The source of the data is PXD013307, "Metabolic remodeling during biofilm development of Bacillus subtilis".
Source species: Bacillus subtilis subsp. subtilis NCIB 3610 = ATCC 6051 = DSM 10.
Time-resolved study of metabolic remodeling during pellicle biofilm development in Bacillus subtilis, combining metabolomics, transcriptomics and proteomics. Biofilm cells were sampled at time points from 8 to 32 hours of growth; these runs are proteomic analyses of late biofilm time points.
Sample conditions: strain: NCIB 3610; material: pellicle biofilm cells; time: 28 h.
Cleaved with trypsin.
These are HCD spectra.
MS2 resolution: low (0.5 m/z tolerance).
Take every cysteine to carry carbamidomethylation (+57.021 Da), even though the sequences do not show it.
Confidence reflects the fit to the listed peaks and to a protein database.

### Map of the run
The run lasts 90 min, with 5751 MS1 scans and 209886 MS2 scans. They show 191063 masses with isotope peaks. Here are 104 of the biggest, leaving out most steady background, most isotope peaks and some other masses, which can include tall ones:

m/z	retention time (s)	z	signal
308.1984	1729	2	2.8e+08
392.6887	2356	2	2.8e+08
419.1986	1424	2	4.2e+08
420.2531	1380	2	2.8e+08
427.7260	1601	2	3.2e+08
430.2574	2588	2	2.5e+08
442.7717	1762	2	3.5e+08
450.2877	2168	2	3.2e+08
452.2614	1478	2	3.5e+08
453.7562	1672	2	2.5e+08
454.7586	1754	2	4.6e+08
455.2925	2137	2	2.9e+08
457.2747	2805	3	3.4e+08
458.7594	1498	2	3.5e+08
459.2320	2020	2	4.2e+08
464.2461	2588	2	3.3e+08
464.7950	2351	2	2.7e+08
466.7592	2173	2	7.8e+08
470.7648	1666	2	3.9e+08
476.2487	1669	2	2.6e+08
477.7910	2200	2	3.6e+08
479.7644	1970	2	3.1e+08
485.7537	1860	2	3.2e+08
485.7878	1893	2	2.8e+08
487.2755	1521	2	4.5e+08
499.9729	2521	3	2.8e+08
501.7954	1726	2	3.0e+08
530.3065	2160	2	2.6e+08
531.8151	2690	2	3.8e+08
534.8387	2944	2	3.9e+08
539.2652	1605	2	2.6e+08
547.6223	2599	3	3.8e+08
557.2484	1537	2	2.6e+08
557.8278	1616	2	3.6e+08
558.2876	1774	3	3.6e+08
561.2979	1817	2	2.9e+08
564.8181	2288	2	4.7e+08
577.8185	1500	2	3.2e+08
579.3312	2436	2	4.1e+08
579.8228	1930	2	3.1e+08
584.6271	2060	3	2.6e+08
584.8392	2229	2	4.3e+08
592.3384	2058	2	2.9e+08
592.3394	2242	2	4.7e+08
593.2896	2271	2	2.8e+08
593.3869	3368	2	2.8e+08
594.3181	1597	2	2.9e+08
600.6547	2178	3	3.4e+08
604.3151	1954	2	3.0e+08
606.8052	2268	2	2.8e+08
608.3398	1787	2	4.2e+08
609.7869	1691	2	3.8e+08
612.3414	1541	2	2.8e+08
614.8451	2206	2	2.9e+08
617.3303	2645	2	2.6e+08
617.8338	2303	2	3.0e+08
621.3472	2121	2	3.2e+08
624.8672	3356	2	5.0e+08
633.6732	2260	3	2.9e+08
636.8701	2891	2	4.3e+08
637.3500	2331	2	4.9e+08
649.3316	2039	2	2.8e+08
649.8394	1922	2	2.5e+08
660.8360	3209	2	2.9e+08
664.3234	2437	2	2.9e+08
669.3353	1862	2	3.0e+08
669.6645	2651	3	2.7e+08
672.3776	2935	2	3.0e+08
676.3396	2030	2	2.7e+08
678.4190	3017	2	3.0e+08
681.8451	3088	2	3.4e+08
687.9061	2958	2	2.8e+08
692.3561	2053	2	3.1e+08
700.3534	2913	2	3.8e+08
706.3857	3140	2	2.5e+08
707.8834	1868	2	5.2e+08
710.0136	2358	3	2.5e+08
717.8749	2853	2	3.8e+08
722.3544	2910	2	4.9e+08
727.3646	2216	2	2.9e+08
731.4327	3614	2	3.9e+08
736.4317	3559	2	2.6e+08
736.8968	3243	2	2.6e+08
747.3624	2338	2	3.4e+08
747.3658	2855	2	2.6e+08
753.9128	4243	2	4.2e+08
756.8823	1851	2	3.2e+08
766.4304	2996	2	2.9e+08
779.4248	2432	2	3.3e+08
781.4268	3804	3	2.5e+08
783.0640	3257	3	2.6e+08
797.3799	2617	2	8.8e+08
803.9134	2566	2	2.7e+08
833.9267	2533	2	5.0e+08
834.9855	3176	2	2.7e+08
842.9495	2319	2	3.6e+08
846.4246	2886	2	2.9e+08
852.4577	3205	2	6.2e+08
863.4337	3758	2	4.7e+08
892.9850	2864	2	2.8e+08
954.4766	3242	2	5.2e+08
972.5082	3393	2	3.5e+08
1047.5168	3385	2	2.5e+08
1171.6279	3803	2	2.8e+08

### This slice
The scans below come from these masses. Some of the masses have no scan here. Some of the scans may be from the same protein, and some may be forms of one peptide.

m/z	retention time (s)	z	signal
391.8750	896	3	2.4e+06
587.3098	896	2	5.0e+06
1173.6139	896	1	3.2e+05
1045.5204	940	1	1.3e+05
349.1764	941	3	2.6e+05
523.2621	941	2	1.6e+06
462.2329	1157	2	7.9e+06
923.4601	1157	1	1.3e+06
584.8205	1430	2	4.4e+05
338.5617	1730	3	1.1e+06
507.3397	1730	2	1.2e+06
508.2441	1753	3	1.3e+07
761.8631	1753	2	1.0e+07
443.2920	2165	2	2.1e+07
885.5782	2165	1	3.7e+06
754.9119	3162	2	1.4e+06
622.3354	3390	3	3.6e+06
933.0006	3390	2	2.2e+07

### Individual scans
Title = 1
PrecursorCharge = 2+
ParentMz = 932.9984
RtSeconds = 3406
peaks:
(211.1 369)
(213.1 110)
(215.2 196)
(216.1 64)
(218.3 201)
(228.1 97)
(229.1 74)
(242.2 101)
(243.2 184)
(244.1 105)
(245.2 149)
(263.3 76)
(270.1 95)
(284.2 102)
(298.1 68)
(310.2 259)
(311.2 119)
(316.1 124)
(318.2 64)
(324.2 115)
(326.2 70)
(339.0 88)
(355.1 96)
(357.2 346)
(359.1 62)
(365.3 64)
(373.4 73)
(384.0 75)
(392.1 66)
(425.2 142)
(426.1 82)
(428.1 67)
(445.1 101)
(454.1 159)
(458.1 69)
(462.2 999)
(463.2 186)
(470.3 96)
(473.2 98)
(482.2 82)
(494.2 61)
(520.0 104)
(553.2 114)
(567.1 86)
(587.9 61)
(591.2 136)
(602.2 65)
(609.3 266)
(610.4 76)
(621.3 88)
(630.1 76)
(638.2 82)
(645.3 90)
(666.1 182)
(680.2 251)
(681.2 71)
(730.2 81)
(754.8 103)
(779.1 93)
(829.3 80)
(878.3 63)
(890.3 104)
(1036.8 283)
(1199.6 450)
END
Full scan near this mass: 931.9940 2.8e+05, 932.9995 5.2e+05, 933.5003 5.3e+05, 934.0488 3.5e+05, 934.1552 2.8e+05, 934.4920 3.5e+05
Hits:
- LAGDPIVYEQVAFPFAK - 99%
Protein: Probable amino-acid-binding protein YxeM (yxeM, P54952)
Fragment assignments:
ion	m/z
y2	218.3
b3	242.2
b4-18	339.0
b4	357.2
y3	365.3
y4-17	445.1
b5	454.1
y4	462.2
y4+i	463.2
b6	567.1
y5-18 or y10-18^2	591.2
y5	609.3
y5+i	610.4
a7	638.2
b7	666.1
y6	680.2
y6+i	681.2
y13^2	754.8
b8	829.3
y10	1199.6

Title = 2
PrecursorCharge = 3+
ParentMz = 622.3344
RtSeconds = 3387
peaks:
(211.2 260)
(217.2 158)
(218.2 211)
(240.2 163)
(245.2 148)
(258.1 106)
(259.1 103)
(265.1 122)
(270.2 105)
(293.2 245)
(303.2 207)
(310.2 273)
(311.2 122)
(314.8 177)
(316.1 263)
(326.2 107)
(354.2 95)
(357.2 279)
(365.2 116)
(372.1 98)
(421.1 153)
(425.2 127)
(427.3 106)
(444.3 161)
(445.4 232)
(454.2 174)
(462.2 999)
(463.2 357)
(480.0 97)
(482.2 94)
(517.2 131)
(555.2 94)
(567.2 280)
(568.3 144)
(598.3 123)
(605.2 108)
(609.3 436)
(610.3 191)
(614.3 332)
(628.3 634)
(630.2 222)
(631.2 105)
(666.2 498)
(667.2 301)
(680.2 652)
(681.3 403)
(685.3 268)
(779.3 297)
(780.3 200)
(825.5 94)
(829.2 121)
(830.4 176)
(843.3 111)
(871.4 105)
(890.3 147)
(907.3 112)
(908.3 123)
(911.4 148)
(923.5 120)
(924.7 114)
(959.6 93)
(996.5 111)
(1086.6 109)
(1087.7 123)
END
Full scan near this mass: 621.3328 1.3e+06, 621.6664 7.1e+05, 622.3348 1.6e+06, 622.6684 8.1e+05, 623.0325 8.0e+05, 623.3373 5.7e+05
The same neutral mass as scan 1, in a different charge state and at about the same time. Shared peaks include that scan's b6, b7, b8, y2, y3, y4, y5 and y6.
Hits:
- LAGDPIVYEQVAFPFAK - 99%
Protein: Probable amino-acid-binding protein YxeM (yxeM, P54952)
Fragment assignments:
ion	m/z
y2	218.2
b4	357.2
y3	365.2
b5 or y8^2	454.2
y4	462.2
y4+i	463.2
b6	567.2
y5	609.3
y5+i	610.3
b7	666.2
y6	680.2
y7	779.3
b8	829.2
y8	907.3
b10	1086.6

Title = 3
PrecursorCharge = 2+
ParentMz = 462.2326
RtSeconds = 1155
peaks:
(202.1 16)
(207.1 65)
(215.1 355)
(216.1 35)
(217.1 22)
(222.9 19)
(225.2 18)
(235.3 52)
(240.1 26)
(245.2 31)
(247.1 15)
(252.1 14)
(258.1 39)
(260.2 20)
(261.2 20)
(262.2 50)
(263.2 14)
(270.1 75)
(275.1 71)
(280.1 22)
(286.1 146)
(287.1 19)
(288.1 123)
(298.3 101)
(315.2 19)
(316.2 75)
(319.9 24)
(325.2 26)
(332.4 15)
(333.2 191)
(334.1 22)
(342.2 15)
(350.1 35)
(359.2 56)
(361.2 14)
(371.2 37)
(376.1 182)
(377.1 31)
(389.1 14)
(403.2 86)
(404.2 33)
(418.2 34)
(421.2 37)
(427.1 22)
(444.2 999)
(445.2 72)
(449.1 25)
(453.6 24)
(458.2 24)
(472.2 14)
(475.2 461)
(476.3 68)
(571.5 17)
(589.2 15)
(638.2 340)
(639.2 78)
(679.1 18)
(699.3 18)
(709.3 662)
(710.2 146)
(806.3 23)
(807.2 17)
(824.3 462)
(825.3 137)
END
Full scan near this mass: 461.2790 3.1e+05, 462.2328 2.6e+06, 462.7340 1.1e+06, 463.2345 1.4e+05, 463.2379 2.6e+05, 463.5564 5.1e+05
Hits:
- VDAYVNSR - 99%
Protein: Probable amino-acid-binding protein YxeM (yxeM, P54952)
Fragment assignments:
ion	m/z
b2	215.1
a3	258.1
y2	262.2
b3	286.1
y3-17	359.2
y3	376.1
y3+i	377.1
a4	421.2
b4	449.1
y4-17	458.2
y4	475.2
y4+i	476.3
y5	638.2
y5+i	639.2
y6	709.3
y6+i	710.2
y7-18	806.3
y7	824.3
y7+i	825.3

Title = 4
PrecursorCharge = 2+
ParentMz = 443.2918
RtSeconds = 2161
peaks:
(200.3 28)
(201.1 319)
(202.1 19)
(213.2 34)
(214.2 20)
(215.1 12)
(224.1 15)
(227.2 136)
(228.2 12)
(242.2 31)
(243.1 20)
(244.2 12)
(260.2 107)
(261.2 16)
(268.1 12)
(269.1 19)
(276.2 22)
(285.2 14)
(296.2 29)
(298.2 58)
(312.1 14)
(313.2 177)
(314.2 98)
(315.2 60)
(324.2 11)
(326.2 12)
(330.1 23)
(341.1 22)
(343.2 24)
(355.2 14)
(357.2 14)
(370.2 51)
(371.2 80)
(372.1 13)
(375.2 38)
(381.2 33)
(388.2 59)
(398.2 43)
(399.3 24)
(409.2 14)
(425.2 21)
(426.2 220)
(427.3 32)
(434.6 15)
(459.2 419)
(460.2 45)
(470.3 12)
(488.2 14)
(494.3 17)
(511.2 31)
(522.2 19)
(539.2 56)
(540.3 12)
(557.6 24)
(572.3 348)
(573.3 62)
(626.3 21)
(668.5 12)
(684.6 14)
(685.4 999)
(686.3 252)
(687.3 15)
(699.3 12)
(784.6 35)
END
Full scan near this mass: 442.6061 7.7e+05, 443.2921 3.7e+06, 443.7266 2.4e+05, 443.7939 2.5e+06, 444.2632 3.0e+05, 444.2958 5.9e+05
Hits:
- TVLIAQIK - 99%
Protein: Probable amino-acid-binding protein YxeM (yxeM, P54952)
Fragment assignments:
ion	m/z
b2	201.1
y2-18	242.2
y2	260.2
b3-18	296.2
b3	314.2
y6^2	343.2
y3-18	370.2
y3-17	371.2
y3-17+i	372.1
y3	388.2
b4	427.3
y4	459.2
y4+i	460.2
y5	572.3
y5+i	573.3
b6	626.3
y6	685.4
y6+i	686.3
y7	784.6

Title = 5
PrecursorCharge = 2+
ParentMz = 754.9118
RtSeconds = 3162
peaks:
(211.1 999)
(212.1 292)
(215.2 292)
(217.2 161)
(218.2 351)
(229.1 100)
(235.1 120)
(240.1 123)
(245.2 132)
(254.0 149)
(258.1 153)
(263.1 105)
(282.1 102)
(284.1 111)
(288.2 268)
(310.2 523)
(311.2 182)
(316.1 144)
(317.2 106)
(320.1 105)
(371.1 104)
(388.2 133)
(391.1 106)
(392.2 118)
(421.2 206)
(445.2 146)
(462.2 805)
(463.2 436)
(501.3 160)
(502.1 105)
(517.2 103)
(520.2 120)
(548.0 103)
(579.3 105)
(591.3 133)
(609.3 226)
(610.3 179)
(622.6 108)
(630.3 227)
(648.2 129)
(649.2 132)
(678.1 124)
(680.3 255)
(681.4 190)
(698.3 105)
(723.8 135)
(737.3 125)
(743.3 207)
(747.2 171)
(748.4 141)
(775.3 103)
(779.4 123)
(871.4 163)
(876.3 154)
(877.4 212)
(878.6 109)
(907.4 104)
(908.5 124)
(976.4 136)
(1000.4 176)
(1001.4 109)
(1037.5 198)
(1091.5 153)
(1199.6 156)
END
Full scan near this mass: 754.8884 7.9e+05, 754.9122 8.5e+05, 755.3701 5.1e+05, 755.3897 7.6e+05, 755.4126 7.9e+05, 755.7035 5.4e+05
Relative to scan 2, the neutral mass is about 356.17 Da lighter. The peaks in common include that scan's y2, y4, y5, y6, y7 and y8. Shifted by that mass: scan 2's b6 to 211.1 (b2 here), b7 to 310.2 (b3 here).
Hits:
- PIVYEQVAFPFAK - 99%
Protein: Probable amino-acid-binding protein YxeM (yxeM, P54952)
Fragment assignments:
ion	m/z
b2	211.1
y2	218.2
a3	282.1
b3	310.2
y4-17 or a4	445.2
y4	462.2
y5-18	591.3
y5	609.3
y6	680.3
y7	779.4
y8	907.4
y10	1199.6

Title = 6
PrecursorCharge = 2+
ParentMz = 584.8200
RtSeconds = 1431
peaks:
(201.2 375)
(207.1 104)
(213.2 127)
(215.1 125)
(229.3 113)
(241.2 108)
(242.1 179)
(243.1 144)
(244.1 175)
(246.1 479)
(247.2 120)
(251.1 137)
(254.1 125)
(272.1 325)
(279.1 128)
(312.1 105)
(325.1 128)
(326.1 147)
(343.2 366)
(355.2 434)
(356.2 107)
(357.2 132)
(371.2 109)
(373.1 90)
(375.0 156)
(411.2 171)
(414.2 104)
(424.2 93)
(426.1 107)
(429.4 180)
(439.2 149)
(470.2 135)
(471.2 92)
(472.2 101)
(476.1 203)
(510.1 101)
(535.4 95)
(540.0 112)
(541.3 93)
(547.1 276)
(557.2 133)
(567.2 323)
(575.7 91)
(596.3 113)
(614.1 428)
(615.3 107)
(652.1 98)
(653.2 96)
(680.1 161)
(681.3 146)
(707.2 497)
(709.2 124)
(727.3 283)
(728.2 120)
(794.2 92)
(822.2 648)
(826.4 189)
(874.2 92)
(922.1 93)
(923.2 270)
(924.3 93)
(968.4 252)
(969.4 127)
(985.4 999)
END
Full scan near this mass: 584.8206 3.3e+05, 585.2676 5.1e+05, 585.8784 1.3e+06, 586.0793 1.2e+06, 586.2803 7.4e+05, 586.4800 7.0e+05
Hits:
- TVAAVLGSN[Deamidated]HAK - 85%
Protein: Probable amino-acid-binding protein YxeM (yxeM, P54952)
Fragment assignments:
ion	m/z
b2	201.2
a3	244.1
b3-18	254.1
b3	272.1
b4-18	325.1
b4	343.2
y3	355.2
y3+i	356.2
a5	414.2
b5-18	424.2
y4	470.2
y5	557.2
y6	614.1
y6+i	615.3
y7	727.3
y7+i	728.2
y8	826.4
y10	968.4
y10+i	969.4

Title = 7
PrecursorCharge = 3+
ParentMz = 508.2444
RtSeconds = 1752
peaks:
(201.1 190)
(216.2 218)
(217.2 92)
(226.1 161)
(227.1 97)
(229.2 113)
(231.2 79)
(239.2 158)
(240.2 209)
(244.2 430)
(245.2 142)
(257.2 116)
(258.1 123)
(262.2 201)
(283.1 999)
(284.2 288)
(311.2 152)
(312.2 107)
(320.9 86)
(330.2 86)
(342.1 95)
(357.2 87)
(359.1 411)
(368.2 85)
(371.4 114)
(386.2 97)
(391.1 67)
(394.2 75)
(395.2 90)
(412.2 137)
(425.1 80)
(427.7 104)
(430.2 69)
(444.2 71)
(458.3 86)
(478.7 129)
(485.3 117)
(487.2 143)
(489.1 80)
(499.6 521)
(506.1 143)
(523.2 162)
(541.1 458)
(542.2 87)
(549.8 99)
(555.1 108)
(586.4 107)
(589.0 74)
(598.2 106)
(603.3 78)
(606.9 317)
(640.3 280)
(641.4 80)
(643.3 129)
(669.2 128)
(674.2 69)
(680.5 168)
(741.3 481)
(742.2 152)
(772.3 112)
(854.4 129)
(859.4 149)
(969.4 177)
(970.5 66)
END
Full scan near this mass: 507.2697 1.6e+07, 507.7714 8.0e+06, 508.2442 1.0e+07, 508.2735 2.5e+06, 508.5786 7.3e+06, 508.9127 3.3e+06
Hits:
- YFNEDITVEQKH - 99%
Protein: Probable amino-acid-binding protein YxeM (yxeM, P54952)
Fragment assignments:
ion	m/z
a2	283.1
b2	311.2
y6^2	371.4
y3-18	394.2
y3	412.2
b3	425.1
y7^2	427.7
y8^2	485.3
y4-18	523.2
y4	541.1
y4+i	542.2
y9^2	549.8
y10^2	606.9
y5	640.3
y5+i	641.4
b5	669.2
y11^2	680.5
y6	741.3
y6+i	742.2
y7	854.4
y8	969.4
y8+i	970.5

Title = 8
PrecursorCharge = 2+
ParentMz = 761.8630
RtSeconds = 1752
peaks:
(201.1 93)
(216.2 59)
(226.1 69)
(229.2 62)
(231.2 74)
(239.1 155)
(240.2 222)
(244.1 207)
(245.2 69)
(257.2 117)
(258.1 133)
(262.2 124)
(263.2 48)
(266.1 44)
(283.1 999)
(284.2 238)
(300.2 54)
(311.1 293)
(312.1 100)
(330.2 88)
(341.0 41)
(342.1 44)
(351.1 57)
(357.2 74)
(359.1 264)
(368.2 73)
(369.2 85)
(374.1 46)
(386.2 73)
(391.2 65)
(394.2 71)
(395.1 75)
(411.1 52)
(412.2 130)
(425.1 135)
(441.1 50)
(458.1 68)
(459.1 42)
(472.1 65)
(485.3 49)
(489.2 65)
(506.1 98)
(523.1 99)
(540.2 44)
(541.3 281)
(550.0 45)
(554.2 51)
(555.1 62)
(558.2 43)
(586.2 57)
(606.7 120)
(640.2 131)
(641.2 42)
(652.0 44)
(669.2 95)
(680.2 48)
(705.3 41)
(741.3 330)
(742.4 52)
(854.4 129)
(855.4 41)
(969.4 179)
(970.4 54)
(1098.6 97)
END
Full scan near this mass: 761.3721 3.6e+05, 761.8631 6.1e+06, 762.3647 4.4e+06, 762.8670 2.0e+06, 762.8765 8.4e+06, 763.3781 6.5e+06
Same neutral mass as scan 7, at another charge and at about the same time. Shared peaks include scan 7's y3, y4, y5, y6, y7, y8, y8^2 and y10^2.
Hits:
- YFNEDITVEQKH - 99%
Protein: Probable amino-acid-binding protein YxeM (yxeM, P54952)
Fragment assignments:
ion	m/z
y2-18	266.1
a2	283.1
b2	311.1
y3-18	394.2
y3-17	395.1
y3	412.2
b3	425.1
y8^2	485.3
y4-18	523.1
y4	541.3
b4	554.2
y10^2	606.7
y5	640.2
b5	669.2
y6	741.3
y6+i	742.4
y7	854.4
y8	969.4
y8+i	970.4
y9	1098.6

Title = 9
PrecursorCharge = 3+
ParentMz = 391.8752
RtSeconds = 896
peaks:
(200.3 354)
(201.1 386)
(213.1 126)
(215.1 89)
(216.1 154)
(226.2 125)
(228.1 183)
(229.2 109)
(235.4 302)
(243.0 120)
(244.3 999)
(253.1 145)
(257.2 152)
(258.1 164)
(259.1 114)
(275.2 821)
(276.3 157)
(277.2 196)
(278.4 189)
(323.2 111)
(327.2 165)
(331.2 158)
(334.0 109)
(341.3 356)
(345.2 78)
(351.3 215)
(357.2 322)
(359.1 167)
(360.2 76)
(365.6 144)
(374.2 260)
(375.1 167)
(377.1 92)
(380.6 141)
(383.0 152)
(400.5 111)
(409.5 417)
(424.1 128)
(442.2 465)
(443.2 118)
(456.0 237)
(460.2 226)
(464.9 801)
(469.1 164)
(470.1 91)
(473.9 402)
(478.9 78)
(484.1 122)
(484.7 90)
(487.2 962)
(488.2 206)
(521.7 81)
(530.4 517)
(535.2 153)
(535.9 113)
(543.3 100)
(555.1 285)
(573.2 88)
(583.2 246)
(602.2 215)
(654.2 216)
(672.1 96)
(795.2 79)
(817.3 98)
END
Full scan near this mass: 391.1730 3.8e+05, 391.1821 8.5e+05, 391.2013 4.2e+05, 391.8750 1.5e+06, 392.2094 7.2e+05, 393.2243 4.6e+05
Hits:
- NLESKDPDKK - 99%
Protein: Probable amino-acid-binding protein YxeM (yxeM, P54952)
Fragment assignments:
ion	m/z
b2	228.1
y6^3 or y4^2	244.3
y2-18	257.2
y2	275.2
b3	357.2
y6^2	365.6
y7^2	409.5
y8^2	473.9
y4	487.2
y4+i	488.2
y9^2	530.4
y5	602.2
y7	817.3

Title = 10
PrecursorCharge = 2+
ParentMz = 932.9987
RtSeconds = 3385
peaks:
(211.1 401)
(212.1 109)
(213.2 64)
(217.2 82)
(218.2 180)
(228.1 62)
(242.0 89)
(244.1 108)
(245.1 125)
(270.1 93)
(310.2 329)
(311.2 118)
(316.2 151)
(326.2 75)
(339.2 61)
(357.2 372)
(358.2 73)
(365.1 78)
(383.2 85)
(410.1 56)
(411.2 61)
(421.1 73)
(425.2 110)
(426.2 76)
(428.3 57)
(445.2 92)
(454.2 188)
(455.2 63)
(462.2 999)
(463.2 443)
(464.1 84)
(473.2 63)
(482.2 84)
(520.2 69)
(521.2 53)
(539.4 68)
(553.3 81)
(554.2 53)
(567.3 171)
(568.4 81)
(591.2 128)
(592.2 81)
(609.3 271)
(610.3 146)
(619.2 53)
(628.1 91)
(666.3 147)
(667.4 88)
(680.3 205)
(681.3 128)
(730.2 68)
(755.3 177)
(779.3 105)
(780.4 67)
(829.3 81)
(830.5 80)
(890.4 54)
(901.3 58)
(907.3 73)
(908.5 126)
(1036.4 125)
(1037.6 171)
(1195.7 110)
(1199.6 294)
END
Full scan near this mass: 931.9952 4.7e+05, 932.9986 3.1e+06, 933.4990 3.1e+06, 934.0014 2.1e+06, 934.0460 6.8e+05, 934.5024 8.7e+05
The same precursor as scan 1 and at about the same time. Recurring here: scan 1's b7, b8, y2, y3, y4, y5, y6 and y10.
Hits:
- LAGDPIVYEQVAFPFAK - 99%
Protein: Probable amino-acid-binding protein YxeM (yxeM, P54952)
Fragment assignments:
ion	m/z
y2	218.2
b3	242.0
b4-18	339.2
b4	357.2
b4+i	358.2
y3	365.1
y4-17	445.2
b5	454.2
b5+i	455.2
y4	462.2
a6	539.4
b6	567.3
b6+i	568.4
y5-18	591.2
y5	609.3
b7	666.3
y6	680.3
y13^2	755.3
y7	779.3
y7+i	780.4
b8	829.3
y8-17	890.4
y8	907.3
y9	1036.4
y10	1199.6

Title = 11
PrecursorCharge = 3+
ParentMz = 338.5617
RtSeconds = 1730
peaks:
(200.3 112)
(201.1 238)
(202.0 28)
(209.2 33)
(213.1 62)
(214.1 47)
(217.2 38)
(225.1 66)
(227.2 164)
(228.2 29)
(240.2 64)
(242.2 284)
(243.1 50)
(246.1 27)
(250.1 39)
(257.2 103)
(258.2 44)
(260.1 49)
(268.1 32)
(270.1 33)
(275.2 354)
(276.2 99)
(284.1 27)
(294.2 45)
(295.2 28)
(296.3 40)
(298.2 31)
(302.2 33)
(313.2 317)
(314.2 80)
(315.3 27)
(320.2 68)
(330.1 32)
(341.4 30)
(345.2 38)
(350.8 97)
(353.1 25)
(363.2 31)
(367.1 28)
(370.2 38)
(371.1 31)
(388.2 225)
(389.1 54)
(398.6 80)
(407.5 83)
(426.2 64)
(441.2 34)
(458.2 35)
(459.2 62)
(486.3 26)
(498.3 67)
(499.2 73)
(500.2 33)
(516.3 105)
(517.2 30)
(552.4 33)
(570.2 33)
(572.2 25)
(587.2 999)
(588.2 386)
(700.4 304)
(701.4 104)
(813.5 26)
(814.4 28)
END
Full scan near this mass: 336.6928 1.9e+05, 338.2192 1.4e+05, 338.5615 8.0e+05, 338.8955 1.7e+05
Against scan 4, this peptide measures about 128.09 Da heavier. Shared peaks include that scan's b2. Shifted by that mass: scan 4's y2 to 388.2 (y3 here), y3 to 516.3 (y4 here), y4 to 587.2 (y5 here), y5 to 700.4 (y6 here), y6 to 813.5 (y7 here).
Hits:
- TVLIAQIKK - 99%
Protein: Probable amino-acid-binding protein YxeM (yxeM, P54952)
Fragment assignments:
ion	m/z
b2	201.1
y2-18	257.2
y2	275.2
y5^2	294.2
y6^2	350.8
y3	388.2
y3+i	389.1
y7^2	407.5
b5	498.3
y4	516.3
y4+i	517.2
y5	587.2
y5+i	588.2
y6	700.4
y6+i	701.4
y7	813.5

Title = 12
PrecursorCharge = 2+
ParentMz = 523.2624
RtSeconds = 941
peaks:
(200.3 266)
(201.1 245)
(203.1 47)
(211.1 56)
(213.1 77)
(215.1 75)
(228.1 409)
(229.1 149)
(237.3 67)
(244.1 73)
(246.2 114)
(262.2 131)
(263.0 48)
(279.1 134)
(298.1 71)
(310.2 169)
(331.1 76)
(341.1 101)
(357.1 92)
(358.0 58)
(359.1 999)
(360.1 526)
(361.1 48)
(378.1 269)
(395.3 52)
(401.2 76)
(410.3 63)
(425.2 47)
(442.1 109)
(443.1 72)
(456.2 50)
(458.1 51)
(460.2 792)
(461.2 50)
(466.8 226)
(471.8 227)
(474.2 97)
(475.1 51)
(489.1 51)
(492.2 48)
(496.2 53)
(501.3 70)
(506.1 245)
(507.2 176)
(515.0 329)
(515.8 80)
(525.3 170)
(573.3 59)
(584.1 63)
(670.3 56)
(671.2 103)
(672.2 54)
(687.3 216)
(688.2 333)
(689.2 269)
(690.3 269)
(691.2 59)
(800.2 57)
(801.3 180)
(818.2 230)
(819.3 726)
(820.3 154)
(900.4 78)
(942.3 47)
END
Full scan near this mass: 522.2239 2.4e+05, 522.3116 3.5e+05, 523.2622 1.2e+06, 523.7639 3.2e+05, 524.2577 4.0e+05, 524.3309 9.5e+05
Against scan 9, this peptide measures about 128.09 Da lighter. The peaks in common include scan 9's b2 and b3. Shifted by that mass: scan 9's y4 to 359.1 (y3 here), y5 to 474.2 (y4 here).
Hits:
- NLESKDPDK - 99%
Protein: Probable amino-acid-binding protein YxeM (yxeM, P54952)
Fragment assignments:
ion	m/z
b2-17	211.1
b2	228.1
y2-18	244.1
y2	262.2
y3-18	341.1
b3	357.1
y3	359.1
y4-18	456.2
y4	474.2
b6-17	670.3
b6	687.3
y7-17	801.3
y7	818.2

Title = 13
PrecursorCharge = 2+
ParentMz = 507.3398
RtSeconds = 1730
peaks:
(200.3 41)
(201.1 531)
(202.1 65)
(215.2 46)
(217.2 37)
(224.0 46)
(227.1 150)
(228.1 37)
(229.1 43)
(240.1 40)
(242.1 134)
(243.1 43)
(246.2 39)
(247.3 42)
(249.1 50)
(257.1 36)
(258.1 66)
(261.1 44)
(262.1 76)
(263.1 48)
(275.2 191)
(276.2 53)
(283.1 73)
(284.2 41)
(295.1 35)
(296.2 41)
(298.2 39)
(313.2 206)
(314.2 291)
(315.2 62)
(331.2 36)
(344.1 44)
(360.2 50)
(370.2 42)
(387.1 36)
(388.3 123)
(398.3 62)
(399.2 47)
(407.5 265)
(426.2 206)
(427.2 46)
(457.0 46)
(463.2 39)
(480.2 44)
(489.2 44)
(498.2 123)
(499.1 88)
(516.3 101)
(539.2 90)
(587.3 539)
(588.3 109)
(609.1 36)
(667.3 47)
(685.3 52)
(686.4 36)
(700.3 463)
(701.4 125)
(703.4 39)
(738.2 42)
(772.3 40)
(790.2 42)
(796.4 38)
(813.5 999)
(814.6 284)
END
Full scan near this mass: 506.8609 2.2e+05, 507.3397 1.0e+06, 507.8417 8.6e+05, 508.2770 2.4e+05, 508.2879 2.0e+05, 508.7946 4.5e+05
Same neutral mass as scan 11, at another charge and at about the same time. Shared peaks include scan 11's b2, y2, y3, y4, y5, y6, y7 and y7^2.
Hits:
- TVLIAQIKK - 99%
Protein: Probable amino-acid-binding protein YxeM (yxeM, P54952)
Fragment assignments:
ion	m/z
b2	201.1
y2-18	257.1
y2-17	258.1
y2	275.2
b3-18	296.2
b3	314.2
y3-18	370.2
y3	388.3
y7^2	407.5
b5-18	480.2
y4	516.3
y5	587.3
y5+i	588.3
y6	700.3
y6+i	701.4
y7	813.5
y7+i	814.6

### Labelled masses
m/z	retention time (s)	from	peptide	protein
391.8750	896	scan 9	NLESKDPDKK	yxeM
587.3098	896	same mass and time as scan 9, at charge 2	NLESKDPDKK	yxeM
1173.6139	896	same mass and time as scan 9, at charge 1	NLESKDPDKK	yxeM
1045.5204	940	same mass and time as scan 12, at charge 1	NLESKDPDK	yxeM
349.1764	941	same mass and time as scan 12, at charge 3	NLESKDPDK	yxeM
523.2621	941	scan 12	NLESKDPDK	yxeM
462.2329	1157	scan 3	VDAYVNSR	yxeM
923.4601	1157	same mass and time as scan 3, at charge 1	VDAYVNSR	yxeM
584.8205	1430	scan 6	TVAAVLGSN[Deamidated]HAK	yxeM
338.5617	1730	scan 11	TVLIAQIKK	yxeM
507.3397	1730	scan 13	TVLIAQIKK	yxeM
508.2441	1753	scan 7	YFNEDITVEQKH	yxeM
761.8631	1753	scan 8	YFNEDITVEQKH	yxeM
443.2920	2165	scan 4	TVLIAQIK	yxeM
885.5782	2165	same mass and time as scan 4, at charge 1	TVLIAQIK	yxeM
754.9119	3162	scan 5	PIVYEQVAFPFAK	yxeM
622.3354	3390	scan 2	LAGDPIVYEQVAFPFAK	yxeM
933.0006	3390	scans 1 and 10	LAGDPIVYEQVAFPFAK	yxeM

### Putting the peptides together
- Scans 1, 2, 3, 4, 5, 6, 7, 8, 9, 10, 11, 12 and 13: 9 peptides of Probable amino-acid-binding protein YxeM (yxeM, P54952). These scans cover residues 141-162, 183-199, 206-222 and 253-264 of its 264 residues.